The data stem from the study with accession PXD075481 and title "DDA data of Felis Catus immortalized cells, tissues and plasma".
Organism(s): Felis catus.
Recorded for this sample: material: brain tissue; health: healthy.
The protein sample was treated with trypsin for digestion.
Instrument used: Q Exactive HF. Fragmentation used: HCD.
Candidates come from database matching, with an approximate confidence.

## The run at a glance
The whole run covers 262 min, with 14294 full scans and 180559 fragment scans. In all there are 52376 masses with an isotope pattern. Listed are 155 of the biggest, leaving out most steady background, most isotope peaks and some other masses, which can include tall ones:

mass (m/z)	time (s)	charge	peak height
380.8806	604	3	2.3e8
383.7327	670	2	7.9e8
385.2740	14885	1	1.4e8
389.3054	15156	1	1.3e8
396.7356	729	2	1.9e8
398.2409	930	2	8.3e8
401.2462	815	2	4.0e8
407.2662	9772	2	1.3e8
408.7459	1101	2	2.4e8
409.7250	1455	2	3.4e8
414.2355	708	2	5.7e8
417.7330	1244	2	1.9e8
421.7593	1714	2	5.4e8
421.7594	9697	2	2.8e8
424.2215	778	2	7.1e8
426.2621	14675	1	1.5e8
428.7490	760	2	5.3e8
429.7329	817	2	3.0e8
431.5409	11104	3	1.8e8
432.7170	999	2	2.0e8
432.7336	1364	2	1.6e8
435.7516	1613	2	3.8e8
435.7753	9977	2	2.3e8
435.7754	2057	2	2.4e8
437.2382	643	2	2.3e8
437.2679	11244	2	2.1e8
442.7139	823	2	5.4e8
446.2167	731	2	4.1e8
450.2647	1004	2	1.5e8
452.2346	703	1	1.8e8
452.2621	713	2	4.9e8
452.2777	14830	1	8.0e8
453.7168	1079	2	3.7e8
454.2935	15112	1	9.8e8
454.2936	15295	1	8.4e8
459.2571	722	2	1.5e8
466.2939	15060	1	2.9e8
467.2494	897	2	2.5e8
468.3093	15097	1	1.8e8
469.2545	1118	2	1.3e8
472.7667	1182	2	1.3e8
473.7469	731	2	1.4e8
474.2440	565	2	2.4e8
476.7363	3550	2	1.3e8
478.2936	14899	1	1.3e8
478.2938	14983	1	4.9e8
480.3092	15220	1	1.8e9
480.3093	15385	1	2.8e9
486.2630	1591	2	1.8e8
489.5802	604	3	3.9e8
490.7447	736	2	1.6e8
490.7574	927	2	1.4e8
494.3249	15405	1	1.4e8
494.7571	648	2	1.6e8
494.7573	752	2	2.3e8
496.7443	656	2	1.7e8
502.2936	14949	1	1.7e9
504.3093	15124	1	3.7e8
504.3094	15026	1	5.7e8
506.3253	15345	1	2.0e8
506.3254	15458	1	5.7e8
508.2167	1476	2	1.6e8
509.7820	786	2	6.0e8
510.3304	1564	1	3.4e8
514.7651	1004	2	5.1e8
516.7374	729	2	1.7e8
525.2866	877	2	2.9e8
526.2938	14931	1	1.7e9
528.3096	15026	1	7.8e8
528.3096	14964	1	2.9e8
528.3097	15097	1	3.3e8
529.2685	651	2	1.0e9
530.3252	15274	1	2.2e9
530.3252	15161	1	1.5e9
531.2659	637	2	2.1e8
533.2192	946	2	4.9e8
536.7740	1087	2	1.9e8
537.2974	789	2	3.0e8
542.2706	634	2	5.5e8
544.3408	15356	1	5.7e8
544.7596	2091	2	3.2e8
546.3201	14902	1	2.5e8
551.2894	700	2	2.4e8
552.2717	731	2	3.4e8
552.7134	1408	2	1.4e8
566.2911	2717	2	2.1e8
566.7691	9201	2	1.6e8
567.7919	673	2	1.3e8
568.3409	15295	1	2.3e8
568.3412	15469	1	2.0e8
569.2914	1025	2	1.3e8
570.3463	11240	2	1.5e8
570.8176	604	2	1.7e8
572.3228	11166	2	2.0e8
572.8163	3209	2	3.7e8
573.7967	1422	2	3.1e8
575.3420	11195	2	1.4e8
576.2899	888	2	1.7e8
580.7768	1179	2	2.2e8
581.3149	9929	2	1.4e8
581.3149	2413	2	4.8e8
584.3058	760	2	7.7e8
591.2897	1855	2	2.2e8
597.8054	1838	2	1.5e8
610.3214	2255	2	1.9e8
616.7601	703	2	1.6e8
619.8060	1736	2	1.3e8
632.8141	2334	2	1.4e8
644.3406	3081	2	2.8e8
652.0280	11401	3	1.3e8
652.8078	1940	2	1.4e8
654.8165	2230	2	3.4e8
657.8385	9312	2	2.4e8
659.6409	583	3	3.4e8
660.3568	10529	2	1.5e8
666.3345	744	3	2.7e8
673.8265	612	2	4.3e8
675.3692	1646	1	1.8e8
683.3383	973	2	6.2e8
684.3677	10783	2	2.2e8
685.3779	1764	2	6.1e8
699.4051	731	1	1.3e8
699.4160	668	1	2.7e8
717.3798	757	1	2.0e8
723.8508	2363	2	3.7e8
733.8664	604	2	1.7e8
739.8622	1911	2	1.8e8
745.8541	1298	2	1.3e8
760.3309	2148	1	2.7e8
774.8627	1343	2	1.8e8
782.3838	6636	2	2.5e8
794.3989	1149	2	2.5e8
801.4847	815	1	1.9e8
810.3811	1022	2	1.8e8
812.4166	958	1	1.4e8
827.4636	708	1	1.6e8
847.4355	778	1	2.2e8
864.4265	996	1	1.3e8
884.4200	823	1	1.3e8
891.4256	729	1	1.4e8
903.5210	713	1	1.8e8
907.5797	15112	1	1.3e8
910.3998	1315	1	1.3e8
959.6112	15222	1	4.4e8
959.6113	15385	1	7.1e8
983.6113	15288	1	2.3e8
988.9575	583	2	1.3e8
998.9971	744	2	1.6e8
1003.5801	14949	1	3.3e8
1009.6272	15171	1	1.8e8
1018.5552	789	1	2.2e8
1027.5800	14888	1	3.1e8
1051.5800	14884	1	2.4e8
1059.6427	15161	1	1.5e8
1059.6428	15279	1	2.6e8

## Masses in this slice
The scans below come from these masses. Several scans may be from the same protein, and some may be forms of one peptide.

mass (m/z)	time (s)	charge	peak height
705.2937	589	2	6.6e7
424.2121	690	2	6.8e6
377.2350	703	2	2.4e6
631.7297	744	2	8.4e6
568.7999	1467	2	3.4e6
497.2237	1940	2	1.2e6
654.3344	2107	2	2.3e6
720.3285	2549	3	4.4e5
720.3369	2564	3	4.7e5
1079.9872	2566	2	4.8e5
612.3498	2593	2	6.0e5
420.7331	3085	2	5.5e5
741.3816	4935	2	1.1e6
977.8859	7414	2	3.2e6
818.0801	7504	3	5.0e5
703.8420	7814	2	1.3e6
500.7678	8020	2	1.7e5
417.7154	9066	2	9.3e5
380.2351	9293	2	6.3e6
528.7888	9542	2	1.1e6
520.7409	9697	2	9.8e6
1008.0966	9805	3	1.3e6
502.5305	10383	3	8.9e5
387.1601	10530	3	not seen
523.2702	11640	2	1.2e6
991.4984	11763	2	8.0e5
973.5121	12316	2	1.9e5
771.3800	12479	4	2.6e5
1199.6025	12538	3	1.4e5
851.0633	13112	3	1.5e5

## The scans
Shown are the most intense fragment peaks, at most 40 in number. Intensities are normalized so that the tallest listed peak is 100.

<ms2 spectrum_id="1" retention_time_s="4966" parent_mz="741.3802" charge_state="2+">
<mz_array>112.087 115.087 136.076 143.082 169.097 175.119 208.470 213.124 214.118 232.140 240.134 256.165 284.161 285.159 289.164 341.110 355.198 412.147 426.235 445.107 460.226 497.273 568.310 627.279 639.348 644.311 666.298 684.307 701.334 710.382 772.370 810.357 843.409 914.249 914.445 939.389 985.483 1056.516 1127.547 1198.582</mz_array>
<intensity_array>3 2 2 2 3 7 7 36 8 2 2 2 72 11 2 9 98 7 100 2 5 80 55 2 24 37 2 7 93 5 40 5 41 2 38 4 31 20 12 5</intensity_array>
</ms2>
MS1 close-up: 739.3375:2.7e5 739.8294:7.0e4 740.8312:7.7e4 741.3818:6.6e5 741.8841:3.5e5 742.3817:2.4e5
Assignments: b4 (426.235), b5 (497.273), b6 (568.310), y7 (914.445), y8 (985.483), y9 (1056.516), y1 (175.119), R-NH3 immonium (112.087)
Top hit: QLPSAAFFSETQR
Confidence: 70%
Competing matches: another sequence or form (30%)

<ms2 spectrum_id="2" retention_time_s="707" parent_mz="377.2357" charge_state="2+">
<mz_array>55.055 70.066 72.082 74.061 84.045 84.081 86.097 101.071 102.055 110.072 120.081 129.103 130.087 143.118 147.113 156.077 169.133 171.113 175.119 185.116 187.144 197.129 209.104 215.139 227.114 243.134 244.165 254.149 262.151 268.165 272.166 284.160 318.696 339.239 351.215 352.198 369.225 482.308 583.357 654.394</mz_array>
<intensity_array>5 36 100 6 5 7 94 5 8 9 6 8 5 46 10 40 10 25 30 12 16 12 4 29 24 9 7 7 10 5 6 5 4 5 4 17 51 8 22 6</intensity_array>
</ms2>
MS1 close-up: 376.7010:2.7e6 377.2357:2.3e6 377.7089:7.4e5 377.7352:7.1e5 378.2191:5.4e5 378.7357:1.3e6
Assignments: V immonium (72.082), L/I immonium (86.097), y3 (369.225), a2 (143.118), P immonium (70.066), y1 (175.119), int TL (215.139), b2 (171.113), y5 (583.357), y3-NH3 (352.198), int TL-CO (187.144), int TL-H2O (197.129), y4 (482.308), b3-H2O (254.149), a3 (244.165), T immonium (74.061), y6 (654.394), y6-H2O²⁺ (318.696), y3-H2O (351.215)
Top hit: VATLPPR
Confidence: 99%

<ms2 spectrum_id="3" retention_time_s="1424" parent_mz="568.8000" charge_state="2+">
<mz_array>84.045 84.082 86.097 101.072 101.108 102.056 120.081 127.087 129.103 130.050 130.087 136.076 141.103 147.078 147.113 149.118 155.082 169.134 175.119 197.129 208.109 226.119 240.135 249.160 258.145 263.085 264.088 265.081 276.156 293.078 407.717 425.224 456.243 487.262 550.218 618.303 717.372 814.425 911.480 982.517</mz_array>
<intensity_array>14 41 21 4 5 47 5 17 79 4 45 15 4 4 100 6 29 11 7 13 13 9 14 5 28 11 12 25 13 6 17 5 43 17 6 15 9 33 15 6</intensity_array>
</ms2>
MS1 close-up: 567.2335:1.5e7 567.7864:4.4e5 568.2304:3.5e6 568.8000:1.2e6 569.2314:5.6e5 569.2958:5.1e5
Assignments: y8²⁺ (456.243), y7 (814.425), b2 (155.082), y7²⁺ (407.717), y4 (487.262), a2 (127.087), y5 (618.303), y8 (911.480), Q-NH3 immonium (84.045), b3-H2O (208.109), y6 (717.372), b3 (226.119), y1 (175.119), y9 (982.517), int PPVM (425.224), Q immonium (101.072)
Top hit: GPAPPVMPQSR
Confidence: 99%

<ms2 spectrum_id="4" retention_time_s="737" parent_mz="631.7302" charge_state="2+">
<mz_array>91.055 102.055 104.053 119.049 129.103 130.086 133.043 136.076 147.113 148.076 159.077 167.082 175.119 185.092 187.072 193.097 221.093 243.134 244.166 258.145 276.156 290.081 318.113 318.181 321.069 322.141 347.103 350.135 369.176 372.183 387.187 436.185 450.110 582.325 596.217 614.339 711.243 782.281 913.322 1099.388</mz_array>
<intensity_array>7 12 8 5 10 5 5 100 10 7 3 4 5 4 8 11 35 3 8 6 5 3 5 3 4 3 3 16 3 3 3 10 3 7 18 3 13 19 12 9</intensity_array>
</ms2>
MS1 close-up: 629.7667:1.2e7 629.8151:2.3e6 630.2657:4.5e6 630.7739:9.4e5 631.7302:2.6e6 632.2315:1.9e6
Assignments: Y immonium (136.076), b2 (221.093), y6 (782.281), y4 (596.217), b3 (350.135), y5 (711.243), E immonium (102.055), y7 (913.322), a2 (193.097), y1 (147.113), y3 (436.185), y1-H2O (129.103), y9 (1099.388), M immonium (104.053), int GE (187.072), y2-H2O (258.145), y2 (276.156), int GEM (318.113), y1-NH3 (130.086), C(cam) immonium (133.043), int C[Carbamidomethyl]C[Carbamidomethyl] (321.069), int ADC[Carbamidomethyl] (347.103), a3 (322.141), int C[Carbamidomethyl]E (290.081), int GE-CO (159.077), int C[Carbamidomethyl]C[Carbamidomethyl]E (450.110)
Top hit: YGEMADC[Carbamidomethyl]C[Carbamidomethyl]EK
Confidence: 99%

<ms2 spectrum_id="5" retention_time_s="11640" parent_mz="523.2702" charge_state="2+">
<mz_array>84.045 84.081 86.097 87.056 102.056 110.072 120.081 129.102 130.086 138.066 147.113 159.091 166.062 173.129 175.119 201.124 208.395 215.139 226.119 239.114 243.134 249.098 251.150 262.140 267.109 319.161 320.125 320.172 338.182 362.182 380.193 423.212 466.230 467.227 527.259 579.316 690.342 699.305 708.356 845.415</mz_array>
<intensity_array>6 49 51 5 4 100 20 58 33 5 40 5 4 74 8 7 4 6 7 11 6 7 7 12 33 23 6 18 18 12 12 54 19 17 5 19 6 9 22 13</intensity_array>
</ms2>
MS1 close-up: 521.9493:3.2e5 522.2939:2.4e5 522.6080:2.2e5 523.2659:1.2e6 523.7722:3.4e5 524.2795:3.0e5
Assignments: H immonium (110.072), a2 (173.129), y1-H2O (129.102), y7²⁺ (423.212), L/I immonium (86.097), K-NH3 immonium (84.081), y1 (147.113), y1-NH3 (130.086), int HE (267.109), y3 (319.161), y6 (708.356), F immonium (120.081), y4 (466.230), y5 (579.316), b3-H2O (320.172), b3 (338.182), b4 (467.227), y7 (845.415), int LHE (380.193), y2 (262.140), int LHE-H2O (362.182), int HE-CO (239.114), b2 (201.124), int HE-H2O (249.098), int LH (251.150), y6-H2O (690.342), int EL-CO (215.139), E-H2O immonium (84.045), int FGD (320.125), int EL (243.134), int HELF (527.259), E immonium (102.056)
Top hit: SLHELFGDK
Confidence: 99%

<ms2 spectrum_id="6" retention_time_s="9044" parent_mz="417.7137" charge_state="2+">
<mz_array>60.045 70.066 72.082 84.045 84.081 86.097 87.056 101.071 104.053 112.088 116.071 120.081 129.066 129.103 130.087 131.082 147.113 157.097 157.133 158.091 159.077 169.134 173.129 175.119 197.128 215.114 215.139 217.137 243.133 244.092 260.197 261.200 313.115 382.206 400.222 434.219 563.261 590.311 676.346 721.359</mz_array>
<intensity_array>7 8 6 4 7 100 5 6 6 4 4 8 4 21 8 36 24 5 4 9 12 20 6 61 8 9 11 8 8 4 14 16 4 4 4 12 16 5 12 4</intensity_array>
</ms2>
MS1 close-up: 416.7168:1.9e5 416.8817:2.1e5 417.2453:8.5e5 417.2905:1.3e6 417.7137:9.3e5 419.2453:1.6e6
Assignments: L/I immonium (86.097), y1 (175.119), a2 (131.082), y4 (563.261), b2 (159.077), y3 (434.219), y5 (676.346), int LE-CO (215.139), y1-NH3 (158.091), int LE (243.133), a1 (60.045), M immonium (104.053), Q immonium (101.071), E-H2O immonium (84.045), R-NH3 immonium (112.088)
Top hit: SALEQMR
Confidence: 60%
Competing matches: another sequence or form (40%)

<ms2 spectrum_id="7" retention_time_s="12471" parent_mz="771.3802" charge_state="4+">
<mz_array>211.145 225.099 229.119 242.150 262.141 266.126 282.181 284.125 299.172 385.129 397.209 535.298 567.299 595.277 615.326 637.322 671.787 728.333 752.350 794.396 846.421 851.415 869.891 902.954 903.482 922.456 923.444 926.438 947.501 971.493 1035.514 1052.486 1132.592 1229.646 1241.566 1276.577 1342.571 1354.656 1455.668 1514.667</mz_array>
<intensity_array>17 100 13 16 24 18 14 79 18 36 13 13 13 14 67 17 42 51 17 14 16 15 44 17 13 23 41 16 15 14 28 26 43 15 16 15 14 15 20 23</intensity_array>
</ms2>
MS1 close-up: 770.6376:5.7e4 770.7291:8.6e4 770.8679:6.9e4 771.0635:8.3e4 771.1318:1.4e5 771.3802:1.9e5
Assignments: b2 (225.099), b5-H2O²⁺ (284.125), y11²⁺ (615.326), b12²⁺ (728.333), b15²⁺ (869.891), y10 (1132.592), b11²⁺ (671.787), b3 (385.129), y2 (262.141), y8 (922.456), b12 (1455.668), y6 (752.350), y5 (637.322), int LP (211.145), b16²⁺ (926.438), y7 (851.415), y11 (1229.646), b11 (1342.571), int LPA (282.181), int EV (229.119), int LPAD (397.209)
Top hit: SHC[Carbamidomethyl]ISEVERDELPADLPPLAVDFVEDK selected as M+2
Confidence: 90%

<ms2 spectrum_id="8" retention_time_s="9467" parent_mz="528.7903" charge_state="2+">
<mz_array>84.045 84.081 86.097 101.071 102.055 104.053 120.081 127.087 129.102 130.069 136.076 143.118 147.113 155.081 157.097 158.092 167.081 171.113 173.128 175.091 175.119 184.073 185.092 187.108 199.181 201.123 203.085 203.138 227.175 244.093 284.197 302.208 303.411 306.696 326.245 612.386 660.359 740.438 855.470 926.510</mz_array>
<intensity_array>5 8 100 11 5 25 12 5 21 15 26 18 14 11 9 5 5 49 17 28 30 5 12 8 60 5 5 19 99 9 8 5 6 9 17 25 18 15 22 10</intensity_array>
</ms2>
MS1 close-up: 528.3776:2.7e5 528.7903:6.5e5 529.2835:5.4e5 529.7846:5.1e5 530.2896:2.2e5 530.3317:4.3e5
Assignments: L/I immonium (86.097), y1 (175.119), y5 (612.386), y6 (740.438), b2-H2O (155.081), Q immonium (101.071), y5²⁺ (306.696), Q-NH3 immonium (84.045), y1-NH3 (158.092)
Top hit: TASGQPLQVR
Confidence: 55%
Competing matches: another sequence or form (45%)

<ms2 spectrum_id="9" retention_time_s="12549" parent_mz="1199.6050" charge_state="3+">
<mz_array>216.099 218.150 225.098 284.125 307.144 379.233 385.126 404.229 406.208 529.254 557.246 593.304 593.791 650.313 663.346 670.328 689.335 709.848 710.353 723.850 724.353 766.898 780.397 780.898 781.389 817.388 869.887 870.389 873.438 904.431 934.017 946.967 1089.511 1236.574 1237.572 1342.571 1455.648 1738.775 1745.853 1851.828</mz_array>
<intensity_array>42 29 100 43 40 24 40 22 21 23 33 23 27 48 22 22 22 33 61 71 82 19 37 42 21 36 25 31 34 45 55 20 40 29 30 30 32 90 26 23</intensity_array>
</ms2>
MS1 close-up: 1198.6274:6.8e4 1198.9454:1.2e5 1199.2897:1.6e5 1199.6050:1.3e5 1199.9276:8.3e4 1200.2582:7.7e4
Assignments: b2 (225.098), b15 (1738.775), b5-H2O²⁺ (284.125), b3 (385.126), y2 (307.144), y15²⁺ (873.438), b12 (1455.648), b15²⁺ iso1 (870.389), b11 (1342.571), y15 (1745.853), b15²⁺ (869.887), int PPLA (379.233), b16 (1851.828), y5 (663.346), y3 (406.208)
Top hit: SHC[Carbamidomethyl]ISEVERDELPADLPPLAVDFVEDKEVC[Carbamidomethyl]K
Confidence: 90%

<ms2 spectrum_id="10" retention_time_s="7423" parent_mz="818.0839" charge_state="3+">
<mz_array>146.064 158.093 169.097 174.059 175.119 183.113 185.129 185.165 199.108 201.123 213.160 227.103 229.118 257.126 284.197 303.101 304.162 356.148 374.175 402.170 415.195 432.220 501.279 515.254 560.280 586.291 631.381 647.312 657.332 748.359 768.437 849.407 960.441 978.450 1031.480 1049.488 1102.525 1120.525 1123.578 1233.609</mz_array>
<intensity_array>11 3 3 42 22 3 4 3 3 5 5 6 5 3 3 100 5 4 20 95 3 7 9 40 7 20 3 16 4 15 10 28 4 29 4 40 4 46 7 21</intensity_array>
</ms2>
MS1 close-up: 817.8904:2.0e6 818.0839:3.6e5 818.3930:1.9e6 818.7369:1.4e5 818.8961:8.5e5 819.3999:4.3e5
Assignments: y1 (175.119), y8 (768.437), y5 (501.279), y11 (1123.578), y1-NH3 (158.093)
Top hit: VVNAAIATASSASGEPEEPAVPSAAR
Confidence: 60%
Competing matches: another sequence or form (40%)

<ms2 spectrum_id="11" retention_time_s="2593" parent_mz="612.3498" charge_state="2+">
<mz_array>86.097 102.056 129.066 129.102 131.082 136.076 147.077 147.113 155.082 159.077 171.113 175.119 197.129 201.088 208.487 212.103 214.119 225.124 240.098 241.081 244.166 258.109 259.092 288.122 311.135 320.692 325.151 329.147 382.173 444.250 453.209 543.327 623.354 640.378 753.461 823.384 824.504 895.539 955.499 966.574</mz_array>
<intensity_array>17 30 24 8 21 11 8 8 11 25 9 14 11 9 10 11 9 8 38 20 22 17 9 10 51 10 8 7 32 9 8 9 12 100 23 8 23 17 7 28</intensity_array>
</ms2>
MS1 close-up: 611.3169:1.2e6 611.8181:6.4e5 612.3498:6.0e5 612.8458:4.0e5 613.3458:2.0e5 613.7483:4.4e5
Assignments: y6 (640.378), b3-H2O (311.135), b2-H2O (240.098), b4-H2O (382.173), a1 (102.056), y10 (966.574), y8 (824.504), y7 (753.461), b2-NH3 (241.081), y9 (895.539), L/I immonium (86.097), b2 (258.109), y1 (175.119), y6-NH3 (623.354), y6²⁺ (320.692), int AAA (214.119), y5 (543.327), b5-H2O (453.209), b3 (329.147)
Top hit: EQAAALPPALSR
Confidence: 99%

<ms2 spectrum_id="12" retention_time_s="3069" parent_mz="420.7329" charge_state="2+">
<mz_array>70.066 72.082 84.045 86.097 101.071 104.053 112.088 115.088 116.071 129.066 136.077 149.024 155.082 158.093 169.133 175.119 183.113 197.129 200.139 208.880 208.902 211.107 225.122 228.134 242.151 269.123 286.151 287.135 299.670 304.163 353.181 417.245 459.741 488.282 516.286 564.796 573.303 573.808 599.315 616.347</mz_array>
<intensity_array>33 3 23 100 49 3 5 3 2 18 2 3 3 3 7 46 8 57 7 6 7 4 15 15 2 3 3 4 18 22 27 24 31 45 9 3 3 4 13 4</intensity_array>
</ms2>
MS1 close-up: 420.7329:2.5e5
Assignments: L/I immonium (86.097), a2 (197.129), Q immonium (101.071), y1 (175.119), y4 (488.282), b3 (353.181), y3 (417.245), a1 (84.045), y2 (304.163), y5-H2O²⁺ (299.670), b2 (225.122), y5-NH3 (599.315), R-NH3 immonium (112.088), y5 (616.347), y2-NH3 (287.135), y2-H2O (286.151), y1-NH3 (158.093), int IQ (242.151)
Top hit: [Gln->pyro-Glu]-QIQALER
Confidence: 85%
Competing matches: [Gln->pyro-Glu]-QLQALER (10%)
The sequence fits with Ile and with Leu.

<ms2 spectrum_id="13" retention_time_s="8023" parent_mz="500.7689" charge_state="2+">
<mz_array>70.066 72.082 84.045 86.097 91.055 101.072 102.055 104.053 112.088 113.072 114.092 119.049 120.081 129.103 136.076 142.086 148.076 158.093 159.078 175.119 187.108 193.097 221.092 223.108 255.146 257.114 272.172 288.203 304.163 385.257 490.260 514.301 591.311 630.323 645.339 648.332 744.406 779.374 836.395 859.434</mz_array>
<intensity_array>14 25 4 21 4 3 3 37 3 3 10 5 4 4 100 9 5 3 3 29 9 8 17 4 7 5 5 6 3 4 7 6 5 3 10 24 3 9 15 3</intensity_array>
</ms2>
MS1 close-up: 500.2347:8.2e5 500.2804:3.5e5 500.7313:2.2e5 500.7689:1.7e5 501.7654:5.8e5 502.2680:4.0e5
Assignments: M immonium (104.053), y1 (175.119), V immonium (72.082), L/I immonium (86.097), P immonium (70.066), a1 (114.092), y5 (645.339), b1 (142.086), y2-NH3 (255.146), y4 (514.301), y2 (272.172), b2 (257.114), E-H2O immonium (84.045), y3 (385.257), y7 (859.434), y1-NH3 (158.093), E immonium (102.055), R-NH3 immonium (112.088), y6 (744.406)
Top hit: [Acetyl]-VDVMELPR
Confidence: 90%
Another precursor seems to contribute: YGMGTSVER (2+), giving b2 (221.092), y2 (304.163), y4 (490.260), y5 (591.311), y6 (648.332), y7 (779.374), y8 (836.395)

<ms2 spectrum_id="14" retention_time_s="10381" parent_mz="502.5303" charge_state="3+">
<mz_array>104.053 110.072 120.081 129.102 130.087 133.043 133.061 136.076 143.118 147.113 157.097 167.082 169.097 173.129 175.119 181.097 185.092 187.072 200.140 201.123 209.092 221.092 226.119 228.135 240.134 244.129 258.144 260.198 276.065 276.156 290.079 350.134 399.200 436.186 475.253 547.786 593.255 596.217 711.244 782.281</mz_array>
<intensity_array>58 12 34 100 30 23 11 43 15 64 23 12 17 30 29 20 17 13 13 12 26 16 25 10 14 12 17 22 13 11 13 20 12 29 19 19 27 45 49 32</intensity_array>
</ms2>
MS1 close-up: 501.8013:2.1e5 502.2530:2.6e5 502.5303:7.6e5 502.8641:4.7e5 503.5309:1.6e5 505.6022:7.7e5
Compared with scan 4, this peptide measures about 243.12 Da heavier. Shared peaks include scan 4's y1, y2, y3, y4, y5 and y6. Moved by the same mass: scan 4's b3 to 593.255 (b5 here).
Assignments: y1-H2O (129.102), y1 (147.113), M immonium (104.053), y5 (711.244), y4 (596.217), Y immonium (136.076), y6 (782.281), y1-NH3 (130.087), y3 (436.186), b5 (593.255), b2-H2O (226.119), C(cam) immonium (133.043), int YGE (350.134), y2-H2O (258.144), int YG (221.092), int C[Carbamidomethyl]E (290.079), int GE (187.072), int DC[Carbamidomethyl] (276.065), b2 (244.129), y2 (276.156)
Top hit: DKYGEMADC[Carbamidomethyl]C[Carbamidomethyl]EK
Confidence: 99%

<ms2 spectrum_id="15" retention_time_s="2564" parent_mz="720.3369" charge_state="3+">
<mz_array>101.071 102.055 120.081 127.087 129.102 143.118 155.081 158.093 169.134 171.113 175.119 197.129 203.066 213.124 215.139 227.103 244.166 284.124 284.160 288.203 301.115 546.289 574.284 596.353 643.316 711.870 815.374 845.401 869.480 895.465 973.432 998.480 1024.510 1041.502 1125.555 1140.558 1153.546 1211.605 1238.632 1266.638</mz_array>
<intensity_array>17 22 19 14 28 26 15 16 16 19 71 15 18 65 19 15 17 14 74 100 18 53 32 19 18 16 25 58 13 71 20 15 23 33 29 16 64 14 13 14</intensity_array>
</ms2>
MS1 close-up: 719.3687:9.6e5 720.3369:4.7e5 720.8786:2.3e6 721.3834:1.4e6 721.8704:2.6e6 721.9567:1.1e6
Assignments: y1 (175.119), y8 (815.374), E immonium (102.055), y10 (973.432), a2 (215.139), F immonium (120.081), y6 (643.316), Q immonium (101.071), y1-NH3 (158.093)
Top hit: LEQGSFPEGPGSGTGDEANGPR
Confidence: 60%
Competing matches: another sequence or form (40%)

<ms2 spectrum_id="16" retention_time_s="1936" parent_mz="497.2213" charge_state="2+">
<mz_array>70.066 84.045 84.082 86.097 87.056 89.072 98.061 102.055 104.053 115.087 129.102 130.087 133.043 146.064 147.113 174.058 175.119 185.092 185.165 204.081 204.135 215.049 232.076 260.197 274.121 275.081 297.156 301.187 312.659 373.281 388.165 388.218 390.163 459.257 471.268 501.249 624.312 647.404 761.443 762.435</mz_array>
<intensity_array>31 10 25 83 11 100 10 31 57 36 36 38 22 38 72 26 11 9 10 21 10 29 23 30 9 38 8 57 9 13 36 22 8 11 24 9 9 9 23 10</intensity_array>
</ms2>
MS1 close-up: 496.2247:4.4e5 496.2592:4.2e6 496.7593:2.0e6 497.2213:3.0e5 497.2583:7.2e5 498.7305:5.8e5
Assignments: y1 (147.113), M immonium (104.053), y3 (301.187), y1-NH3 (130.087), a1 (146.064), y1-H2O (129.102), P immonium (70.066), E immonium (102.055), b1 (174.058), K-NH3 immonium (84.082), y4 (388.218), y5 (459.257), E-H2O immonium (84.045), y2 (204.135)
Top hit: [Acetyl]-METMASPGK
Confidence: 99%

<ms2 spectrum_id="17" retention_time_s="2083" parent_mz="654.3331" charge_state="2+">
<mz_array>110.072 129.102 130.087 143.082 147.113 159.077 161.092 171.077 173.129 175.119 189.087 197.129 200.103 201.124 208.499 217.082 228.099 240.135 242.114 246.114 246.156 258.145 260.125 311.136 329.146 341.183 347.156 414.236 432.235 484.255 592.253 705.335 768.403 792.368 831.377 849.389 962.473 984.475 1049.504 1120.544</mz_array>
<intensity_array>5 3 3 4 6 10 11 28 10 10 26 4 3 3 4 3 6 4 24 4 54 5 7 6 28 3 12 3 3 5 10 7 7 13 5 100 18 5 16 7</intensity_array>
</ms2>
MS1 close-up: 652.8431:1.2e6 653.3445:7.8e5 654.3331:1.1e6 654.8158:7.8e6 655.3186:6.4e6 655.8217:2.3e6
Assignments: y7 (768.403), y1 (147.113), y2-H2O (258.145), y4 (484.255), H immonium (110.072), y9 (984.475), a2 (197.129), y1-NH3 (130.087), y1-H2O (129.102)
Top hit: [Gln->pyro-Glu]-QLVSEGNIHAEK
Confidence: 90%
Another precursor seems to contribute: TSASIGSLC[Carbamidomethyl]ADAR (2+), giving y1 (175.119), b2 (189.087), y2 (246.156), b3 (260.125), b4 (347.156), y5 (592.253), y6 (705.335), y7 (792.368), y8 (849.389), y9 (962.473), y10 (1049.504), y11 (1120.544)

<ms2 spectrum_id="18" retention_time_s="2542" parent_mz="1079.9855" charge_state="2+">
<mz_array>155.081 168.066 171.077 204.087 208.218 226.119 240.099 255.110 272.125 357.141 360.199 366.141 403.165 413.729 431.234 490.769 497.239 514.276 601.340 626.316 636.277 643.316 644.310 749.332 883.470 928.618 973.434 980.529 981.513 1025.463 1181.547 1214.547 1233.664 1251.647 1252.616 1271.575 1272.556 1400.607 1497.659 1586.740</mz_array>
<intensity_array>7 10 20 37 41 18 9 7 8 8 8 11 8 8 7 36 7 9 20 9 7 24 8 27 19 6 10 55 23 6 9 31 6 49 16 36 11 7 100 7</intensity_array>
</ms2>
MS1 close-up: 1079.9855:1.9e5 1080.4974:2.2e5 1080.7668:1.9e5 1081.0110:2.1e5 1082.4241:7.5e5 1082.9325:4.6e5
Assignments: y16 (1497.659), y13 (1214.547), y16²⁺ (749.332), y6 (643.316), y10 (973.434), y5 (514.276), b6-H2O (644.310), b5-H2O (497.239), y15 (1400.607), b10-NH3 (1025.463)
Top hit: LEQGSFPEGPGSGTGDEANGPR
Confidence: 90%

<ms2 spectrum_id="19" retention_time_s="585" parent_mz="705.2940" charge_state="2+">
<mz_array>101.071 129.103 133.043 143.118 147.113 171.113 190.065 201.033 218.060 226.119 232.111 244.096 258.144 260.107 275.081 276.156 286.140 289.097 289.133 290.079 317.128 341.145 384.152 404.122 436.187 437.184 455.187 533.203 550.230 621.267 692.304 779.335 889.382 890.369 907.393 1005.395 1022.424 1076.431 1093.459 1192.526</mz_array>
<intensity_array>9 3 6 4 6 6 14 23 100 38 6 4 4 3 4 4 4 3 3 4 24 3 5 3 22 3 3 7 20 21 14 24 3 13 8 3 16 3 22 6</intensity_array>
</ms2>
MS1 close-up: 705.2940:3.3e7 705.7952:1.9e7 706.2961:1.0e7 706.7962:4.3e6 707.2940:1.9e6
Assignments: b2 (218.060), y7 (779.335), b3 (317.128), y10 (1093.459), y3 (436.187), y5 (621.267), y4 (550.230), y9 (1022.424), y6 (692.304), a2 (190.065), y8-NH3 (890.369), Q immonium (101.071), y8 (907.393), y4-NH3 (533.203), int C[Carbamidomethyl]V-CO (232.111), y11 (1192.526), int VA (171.113), C(cam) immonium (133.043), y1 (147.113), y2 (276.156), int VAD (286.140), y2-H2O (258.144), int NC[Carbamidomethyl] (275.081), int VA-CO (143.118), int C[Carbamidomethyl]E (290.079), y1-H2O (129.103), y10-NH3 (1076.431), int NC[Carbamidomethyl]E (404.122), a3 (289.133), y8-H2O (889.382), int C[Carbamidomethyl]V (260.107), y9-NH3 (1005.395)
Top hit: GC[Carbamidomethyl]VADQSAANC[Carbamidomethyl]EK
Confidence: 99%

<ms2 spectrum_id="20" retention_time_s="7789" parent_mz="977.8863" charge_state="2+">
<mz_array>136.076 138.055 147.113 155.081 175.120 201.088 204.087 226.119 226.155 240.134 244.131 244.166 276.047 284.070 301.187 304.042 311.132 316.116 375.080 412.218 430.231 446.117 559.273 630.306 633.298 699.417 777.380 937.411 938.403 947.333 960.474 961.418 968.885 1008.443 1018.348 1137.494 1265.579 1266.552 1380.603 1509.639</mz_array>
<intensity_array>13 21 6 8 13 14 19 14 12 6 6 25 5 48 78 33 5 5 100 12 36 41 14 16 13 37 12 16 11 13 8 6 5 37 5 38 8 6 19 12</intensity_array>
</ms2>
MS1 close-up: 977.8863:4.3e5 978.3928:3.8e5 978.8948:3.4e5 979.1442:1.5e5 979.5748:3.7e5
Assignments: b3 (375.080), y3 (301.187), b4 (446.117), y10 (1137.494), y9 (1008.443), y4 (430.231), b2 (304.042), y2 (244.166), y12 (1380.603), y6 (630.306), y8 (937.411), int AE (201.088), y5 (559.273), y11²⁺ (633.298), b8 (947.333), y13 (1509.639), y7 (777.380), y2-H2O (226.155), y4-H2O (412.218), int GP (155.081), y11 (1265.579), int DK (244.131), y1 (147.113), p-H2O²⁺ (968.885), int AED (316.116), a2 (276.047)
Top hit: C[Pyro-carbamidomethyl]C[Carbamidomethyl]AAEDKEAC[Carbamidomethyl]FAEEGPK
Confidence: 90%

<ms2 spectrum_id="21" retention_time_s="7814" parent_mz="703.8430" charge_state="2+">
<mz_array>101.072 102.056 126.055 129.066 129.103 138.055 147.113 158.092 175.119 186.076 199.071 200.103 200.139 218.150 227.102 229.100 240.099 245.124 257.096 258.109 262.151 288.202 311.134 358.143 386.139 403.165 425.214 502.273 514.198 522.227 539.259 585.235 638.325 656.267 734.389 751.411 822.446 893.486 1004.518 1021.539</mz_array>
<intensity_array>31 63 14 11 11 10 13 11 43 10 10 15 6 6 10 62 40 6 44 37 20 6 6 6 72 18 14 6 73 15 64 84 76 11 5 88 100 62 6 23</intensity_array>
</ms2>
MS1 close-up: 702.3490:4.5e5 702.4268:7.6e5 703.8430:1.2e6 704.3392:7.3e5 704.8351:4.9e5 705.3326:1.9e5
Assignments: y7 (822.446), y6 (751.411), b5 (585.235), y5 (638.325), b4 (514.198), b3 (386.139), y4 (539.259), E immonium (102.056), a2 (229.100), y8 (893.486), b2 (257.096), y1 (175.119), int EQ-H2O (240.099), int EQ (258.109), Q immonium (101.072), y9 (1021.539), y2 (262.151), y4-NH3 (522.227), int QA (200.103), y3 (425.214), b6 (656.267), y1-NH3 (158.092), y9-H2O²⁺ (502.273), a3 (358.143), y2-NH3 (245.124), y9-NH3 (1004.518), y6-NH3 (734.389)
Top hit: C[Pyro-carbamidomethyl]LEQAALVNYSR
Confidence: 75%
Competing matches: another sequence or form (25%)

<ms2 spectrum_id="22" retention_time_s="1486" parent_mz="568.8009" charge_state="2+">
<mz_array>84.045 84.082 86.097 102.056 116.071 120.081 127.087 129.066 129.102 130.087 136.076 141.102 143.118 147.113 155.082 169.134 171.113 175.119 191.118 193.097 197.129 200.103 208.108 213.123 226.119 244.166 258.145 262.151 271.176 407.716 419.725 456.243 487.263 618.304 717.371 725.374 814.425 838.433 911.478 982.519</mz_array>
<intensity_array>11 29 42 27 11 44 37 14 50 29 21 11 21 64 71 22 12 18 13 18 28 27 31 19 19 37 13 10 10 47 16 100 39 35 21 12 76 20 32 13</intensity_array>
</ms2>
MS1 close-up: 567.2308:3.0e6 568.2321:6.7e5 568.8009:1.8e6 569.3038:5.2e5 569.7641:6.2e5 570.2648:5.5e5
The same precursor as scan 3. Shared peaks include that scan's y4, y5, y6, y7, y7²⁺, y8, y8²⁺ and y9.
Assignments: y8²⁺ (456.243), y7 (814.425), b2 (155.082), y7²⁺ (407.716), y4 (487.263), a2 (127.087), y5 (618.304), y8 (911.478), b3-H2O (208.108), int PV (197.129), int PV-CO (169.134), y6 (717.371), b3 (226.119), y1 (175.119), y9 (982.519), Q-NH3 immonium (84.045), y2 (262.151)
Top hit: GPAPPVMPQSR
Confidence: 99%

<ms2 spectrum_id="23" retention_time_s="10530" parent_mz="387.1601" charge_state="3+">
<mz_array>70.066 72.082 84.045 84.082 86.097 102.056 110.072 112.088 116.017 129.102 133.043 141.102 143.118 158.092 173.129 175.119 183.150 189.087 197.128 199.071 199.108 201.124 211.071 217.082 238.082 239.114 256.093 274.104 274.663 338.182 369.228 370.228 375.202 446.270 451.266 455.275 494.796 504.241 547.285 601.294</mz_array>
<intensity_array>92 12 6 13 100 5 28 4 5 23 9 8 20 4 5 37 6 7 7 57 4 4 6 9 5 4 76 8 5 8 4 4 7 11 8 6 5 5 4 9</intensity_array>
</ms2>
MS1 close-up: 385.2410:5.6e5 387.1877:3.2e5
Assignments: P immonium (70.066), y1 (175.119), H immonium (110.072), a1 (133.043), y5 (601.294), y3 (375.202), E-H2O immonium (84.045), y4 (504.241), E immonium (102.056), y1-NH3 (158.092), R-NH3 immonium (112.088)
Top hit: C[Carbamidomethyl]C[Carbamidomethyl]THPEAER
Confidence: 98%

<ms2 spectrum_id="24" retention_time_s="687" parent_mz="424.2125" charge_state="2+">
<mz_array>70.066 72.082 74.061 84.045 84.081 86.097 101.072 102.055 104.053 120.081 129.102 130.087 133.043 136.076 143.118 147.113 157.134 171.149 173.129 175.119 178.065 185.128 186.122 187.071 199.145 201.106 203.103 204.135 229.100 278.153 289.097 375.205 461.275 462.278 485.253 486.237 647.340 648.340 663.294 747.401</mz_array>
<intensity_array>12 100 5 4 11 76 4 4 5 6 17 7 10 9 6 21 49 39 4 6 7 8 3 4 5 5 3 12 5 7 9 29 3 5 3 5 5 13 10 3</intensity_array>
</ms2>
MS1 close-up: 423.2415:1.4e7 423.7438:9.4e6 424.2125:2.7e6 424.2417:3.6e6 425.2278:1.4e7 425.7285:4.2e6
Assignments: L/I immonium (86.097), a2 (157.134), y3 (375.205), y1 (147.113), y1-H2O (129.102), P immonium (70.066), K-NH3 immonium (84.081), C(cam) immonium (133.043), y5 (663.294), int C[Carbamidomethyl]Q (289.097), b2 (185.128), y1-NH3 (130.087), y2 (278.153), M immonium (104.053), y4-NH3 (486.237), int PM-CO (201.106), int PM (229.100), Q immonium (101.072), Q-NH3 immonium (84.045), y4-H2O (485.253)
Top hit: ALC[Carbamidomethyl]QPMK
Confidence: 99%

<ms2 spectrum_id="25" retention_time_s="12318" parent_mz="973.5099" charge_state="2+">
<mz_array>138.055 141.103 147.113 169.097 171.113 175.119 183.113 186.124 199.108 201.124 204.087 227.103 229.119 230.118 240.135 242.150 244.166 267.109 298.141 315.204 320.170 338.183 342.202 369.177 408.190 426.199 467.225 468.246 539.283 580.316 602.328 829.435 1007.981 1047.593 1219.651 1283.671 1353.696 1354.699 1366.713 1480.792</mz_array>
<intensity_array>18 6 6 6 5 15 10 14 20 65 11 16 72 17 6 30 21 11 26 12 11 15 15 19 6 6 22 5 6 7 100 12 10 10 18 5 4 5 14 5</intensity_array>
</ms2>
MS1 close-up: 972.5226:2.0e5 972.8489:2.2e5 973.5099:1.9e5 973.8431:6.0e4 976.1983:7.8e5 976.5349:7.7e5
Compared with scan 5, the neutral mass is about 900.48 Da heavier. Shared peaks include that scan's b2, b3 and b4. Shifted by that mass: scan 5's y1 to 1047.593 (y9 here), y3 to 1219.651 (y11 here), y4 to 1366.713 (y12 here).
Assignments: b2 (201.124), b4 (467.225), y11 (1219.651), b3 (338.183), y1 (175.119), y12 (1366.713), b3-H2O (320.170), b2-H2O (183.113), y9 (1047.593), b5 (580.316)
Top hit: SLHELFGDKLC[Carbamidomethyl]TVASLR
Confidence: 90%

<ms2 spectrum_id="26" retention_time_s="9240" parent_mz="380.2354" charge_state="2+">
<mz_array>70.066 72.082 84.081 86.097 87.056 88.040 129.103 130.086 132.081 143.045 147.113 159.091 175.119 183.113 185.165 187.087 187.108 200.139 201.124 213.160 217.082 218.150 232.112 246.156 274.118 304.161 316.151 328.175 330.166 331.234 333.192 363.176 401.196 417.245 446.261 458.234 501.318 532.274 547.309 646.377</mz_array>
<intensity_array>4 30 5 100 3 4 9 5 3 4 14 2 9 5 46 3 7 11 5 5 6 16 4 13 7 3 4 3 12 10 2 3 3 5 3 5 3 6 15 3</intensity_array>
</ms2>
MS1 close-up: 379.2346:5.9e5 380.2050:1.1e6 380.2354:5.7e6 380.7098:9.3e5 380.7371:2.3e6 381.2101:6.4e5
Assignments: L/I immonium (86.097), a2 (185.165), V immonium (72.082), y2 (218.150), y5 (547.309), y1 (147.113), int TDL (330.166), y2-H2O (200.139), y3 (331.234), y1-H2O (129.103), int TD (217.082), b2 (213.160), K-NH3 immonium (84.081), y1-NH3 (130.086), y2-NH3 (201.124), int VTD (316.151), D immonium (88.040), y6 (646.377), y4 (446.261)
Top hit: LVTDLAK
Confidence: 99%

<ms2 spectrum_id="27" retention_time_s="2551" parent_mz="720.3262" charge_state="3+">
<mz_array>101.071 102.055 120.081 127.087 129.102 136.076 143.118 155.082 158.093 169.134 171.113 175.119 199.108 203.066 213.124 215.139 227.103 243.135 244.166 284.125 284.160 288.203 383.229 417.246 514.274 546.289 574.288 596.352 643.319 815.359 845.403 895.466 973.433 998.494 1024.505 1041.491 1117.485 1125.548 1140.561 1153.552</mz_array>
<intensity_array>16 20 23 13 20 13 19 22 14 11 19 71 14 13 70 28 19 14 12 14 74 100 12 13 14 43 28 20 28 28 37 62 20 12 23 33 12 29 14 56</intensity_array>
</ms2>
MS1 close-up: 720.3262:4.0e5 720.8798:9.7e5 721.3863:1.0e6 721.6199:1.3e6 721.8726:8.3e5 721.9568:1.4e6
Same neutral mass as scan 18, in a different charge state and at about the same time. Recurring here: scan 18's y5, y6 and y10.
Assignments: y1 (175.119), y8 (815.359), a2 (215.139), y6 (643.319), F immonium (120.081), E immonium (102.055), y10 (973.433), Q immonium (101.071), b2 (243.135), int PEG (284.125), y5 (514.274), y1-NH3 (158.093), y12 (1117.485)
Top hit: LEQGSFPEGPGSGTGDEANGPR
Confidence: 90%

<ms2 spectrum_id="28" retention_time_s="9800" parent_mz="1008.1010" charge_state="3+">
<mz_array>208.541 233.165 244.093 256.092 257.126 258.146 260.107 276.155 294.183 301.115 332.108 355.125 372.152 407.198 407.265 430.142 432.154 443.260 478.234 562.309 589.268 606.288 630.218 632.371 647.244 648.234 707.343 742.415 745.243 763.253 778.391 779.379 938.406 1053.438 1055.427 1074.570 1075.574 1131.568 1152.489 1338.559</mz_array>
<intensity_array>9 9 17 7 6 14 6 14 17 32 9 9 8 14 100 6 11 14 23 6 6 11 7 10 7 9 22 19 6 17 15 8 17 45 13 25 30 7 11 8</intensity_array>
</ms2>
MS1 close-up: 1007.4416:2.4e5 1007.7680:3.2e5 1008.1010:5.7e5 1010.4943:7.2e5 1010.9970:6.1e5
Assignments: no assignments
Top hit: unknown

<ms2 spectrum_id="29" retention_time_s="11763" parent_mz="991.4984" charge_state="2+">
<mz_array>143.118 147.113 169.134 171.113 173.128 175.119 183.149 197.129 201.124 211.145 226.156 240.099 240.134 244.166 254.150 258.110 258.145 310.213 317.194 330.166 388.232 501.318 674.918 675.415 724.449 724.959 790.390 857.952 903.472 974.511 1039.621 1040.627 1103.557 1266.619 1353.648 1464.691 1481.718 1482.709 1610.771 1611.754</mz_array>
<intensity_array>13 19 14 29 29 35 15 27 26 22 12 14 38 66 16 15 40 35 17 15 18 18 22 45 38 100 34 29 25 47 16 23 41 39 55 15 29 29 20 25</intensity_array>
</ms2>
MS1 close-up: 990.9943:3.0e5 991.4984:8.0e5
Assignments: y12 (1353.648), y9 (974.511), y10 (1103.557), b3 (258.145), y11 (1266.619), b3-H2O (240.134), y1 (175.119), y7 (790.390), b2 (171.113), y13 iso1 (1482.709), y13 (1481.718), int SL-CO (173.128), int SL (201.124), y8 (903.472), y5 (501.318), y4 (388.232), y3 (317.194), int EQ (258.110), int SLE (330.166), y13-NH3 (1464.691), int EQ-H2O (240.099), a2 (143.118)
Top hit: VASLEQSYEALC[Carbamidomethyl]ELAAAR selected as M+1
Confidence: 99%

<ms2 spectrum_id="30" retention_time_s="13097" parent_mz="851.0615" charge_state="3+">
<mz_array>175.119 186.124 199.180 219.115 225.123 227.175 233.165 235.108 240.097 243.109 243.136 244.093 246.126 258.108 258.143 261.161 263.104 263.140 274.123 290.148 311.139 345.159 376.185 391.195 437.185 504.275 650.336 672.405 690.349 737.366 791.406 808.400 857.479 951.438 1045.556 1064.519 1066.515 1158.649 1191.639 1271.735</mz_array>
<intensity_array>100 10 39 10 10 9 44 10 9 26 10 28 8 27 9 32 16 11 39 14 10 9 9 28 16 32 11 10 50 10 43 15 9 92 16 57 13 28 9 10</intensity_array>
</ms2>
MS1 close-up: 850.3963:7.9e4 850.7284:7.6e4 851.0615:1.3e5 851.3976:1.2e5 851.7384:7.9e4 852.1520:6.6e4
Assignments: y1 (175.119), y7 (951.438), y8 (1064.519), y5 (690.349), a2 (233.165), y6 (791.406), int IC[Carbamidomethyl] (274.123), y4 (504.275), b2 (261.161), int DQ (244.093), y3 (391.195), int FD (263.104), y2 (290.148), int FD-CO (235.108), b3 (376.185), int MNV (345.159), int IC[Carbamidomethyl]-CO (246.126)
Top hit: LFDQWYNSSMNVIC[Carbamidomethyl]TWLTDR selected as M+2
Confidence: 75%
Competing matches: LFDQWYN[Deamidated]SSMNVIC[Carbamidomethyl]TWLTDR selected as M+1 (10%); LFDQWYNSSMN[Deamidated]VIC[Carbamidomethyl]TWLTDR selected as M+1 (10%)
The extra dalton could be deamidation or an isotope peak.

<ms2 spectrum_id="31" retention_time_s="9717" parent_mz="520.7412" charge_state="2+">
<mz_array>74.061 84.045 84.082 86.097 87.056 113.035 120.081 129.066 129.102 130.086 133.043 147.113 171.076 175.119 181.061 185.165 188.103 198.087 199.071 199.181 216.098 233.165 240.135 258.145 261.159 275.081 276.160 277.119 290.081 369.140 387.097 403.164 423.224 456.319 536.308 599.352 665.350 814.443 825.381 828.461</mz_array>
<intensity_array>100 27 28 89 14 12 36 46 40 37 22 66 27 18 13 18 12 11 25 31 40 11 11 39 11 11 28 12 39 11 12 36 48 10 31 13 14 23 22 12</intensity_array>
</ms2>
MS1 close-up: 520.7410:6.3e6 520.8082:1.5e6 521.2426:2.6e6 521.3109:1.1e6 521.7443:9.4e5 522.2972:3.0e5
Assignments: a1 (74.061), L/I immonium (86.097), y1 (147.113), y3 (423.224), b2 (216.098), y1-H2O (129.102), y2-H2O (258.145), int C[Carbamidomethyl]E (290.081), y1-NH3 (130.086), int C[Carbamidomethyl]EL (403.164), F immonium (120.081), y4 (536.308), K-NH3 immonium (84.082), E-H2O immonium (84.045), b2-NH3 (199.071), C(cam) immonium (133.043), y6 (825.381), y5 (665.350), N immonium (87.056), a2 (188.103), int FE (277.119), int LF (261.159), b2-H2O (198.087), int NC[Carbamidomethyl] (275.081), int LF-CO (233.165)
Top hit: TNC[Carbamidomethyl]ELFEK
Confidence: 99%

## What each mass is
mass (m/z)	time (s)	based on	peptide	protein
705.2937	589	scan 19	GC[Carbamidomethyl]VADQSAANC[Carbamidomethyl]EK	ALB
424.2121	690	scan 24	ALC[Carbamidomethyl]QPMK	SPTBN2
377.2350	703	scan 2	VATLPPR	SPTBN2
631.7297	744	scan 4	YGEMADC[Carbamidomethyl]C[Carbamidomethyl]EK	ALB
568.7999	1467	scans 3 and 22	GPAPPVMPQSR	SPTBN2
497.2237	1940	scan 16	[Acetyl]-METMASPGK	KPNA6
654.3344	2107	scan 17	[Gln->pyro-Glu]-QLVSEGNIHAEK	SPTBN2
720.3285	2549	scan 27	LEQGSFPEGPGSGTGDEANGPR	SPTBN2
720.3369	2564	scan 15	LEQGSFPEGPGSGTGDEANGPR (uncertain)	SPTBN2, if the peptide is right
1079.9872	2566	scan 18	LEQGSFPEGPGSGTGDEANGPR	SPTBN2
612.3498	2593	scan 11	EQAAALPPALSR	SPTBN2
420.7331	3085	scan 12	[Gln->pyro-Glu]-QIQALER	CPT2
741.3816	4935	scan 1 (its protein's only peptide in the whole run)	QLPSAAFFSETQR (uncertain)	EIF2AK4, if the peptide is right (rests on one peptide)
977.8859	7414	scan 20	C[Pyro-carbamidomethyl]C[Carbamidomethyl]AAEDKEAC[Carbamidomethyl]FAEEGPK	ALB
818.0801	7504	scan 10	VVNAAIATASSASGEPEEPAVPSAAR (uncertain)	SPTBN2, if the peptide is right
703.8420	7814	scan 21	C[Pyro-carbamidomethyl]LEQAALVNYSR (uncertain)	CADPS, if the peptide is right
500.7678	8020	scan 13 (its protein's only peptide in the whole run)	[Acetyl]-VDVMELPR	RPA3 (rests on one peptide)
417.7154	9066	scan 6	SALEQMR (uncertain)	DYNC1H1, if the peptide is right
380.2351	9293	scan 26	LVTDLAK	ALB
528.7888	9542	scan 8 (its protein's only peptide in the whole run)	TASGQPLQVR (uncertain)	MYLK2, if the peptide is right (rests on one peptide)
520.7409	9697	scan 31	TNC[Carbamidomethyl]ELFEK	ALB
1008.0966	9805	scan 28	unknown	-
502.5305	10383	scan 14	DKYGEMADC[Carbamidomethyl]C[Carbamidomethyl]EK	ALB
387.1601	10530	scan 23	C[Carbamidomethyl]C[Carbamidomethyl]THPEAER	ALB
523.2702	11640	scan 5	SLHELFGDK	a variant or close relative of ALB
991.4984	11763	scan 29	VASLEQSYEALC[Carbamidomethyl]ELAAAR selected as M+1	SPTBN2
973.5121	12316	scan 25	SLHELFGDKLC[Carbamidomethyl]TVASLR	a variant or close relative of ALB
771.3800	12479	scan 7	SHC[Carbamidomethyl]ISEVERDELPADLPPLAVDFVEDK selected as M+2	ALB
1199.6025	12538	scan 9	SHC[Carbamidomethyl]ISEVERDELPADLPPLAVDFVEDKEVC[Carbamidomethyl]K	ALB
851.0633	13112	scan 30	LFDQWYNSSMNVIC[Carbamidomethyl]TWLTDR selected as M+2 (uncertain)	CADPS

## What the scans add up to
- Scans 2, 3, 11, 17, 18, 22, 24, 27 and 29: 7 peptides of Spectrin beta chain (SPTBN2, A0ABI8ASC8). These scans cover residues 640-657, 832-843, 1261-1272, 1496-1502, 2182-2203, 2212-2222 and 2229-2235 of its 2414 residues. Scans 10 and 15 may belong here too.
- Scans 4, 5, 7, 9, 14, 19, 20, 23, 25, 26 and 31: 11 peptides of Albumin (ALB, P49064) or of its close relatives.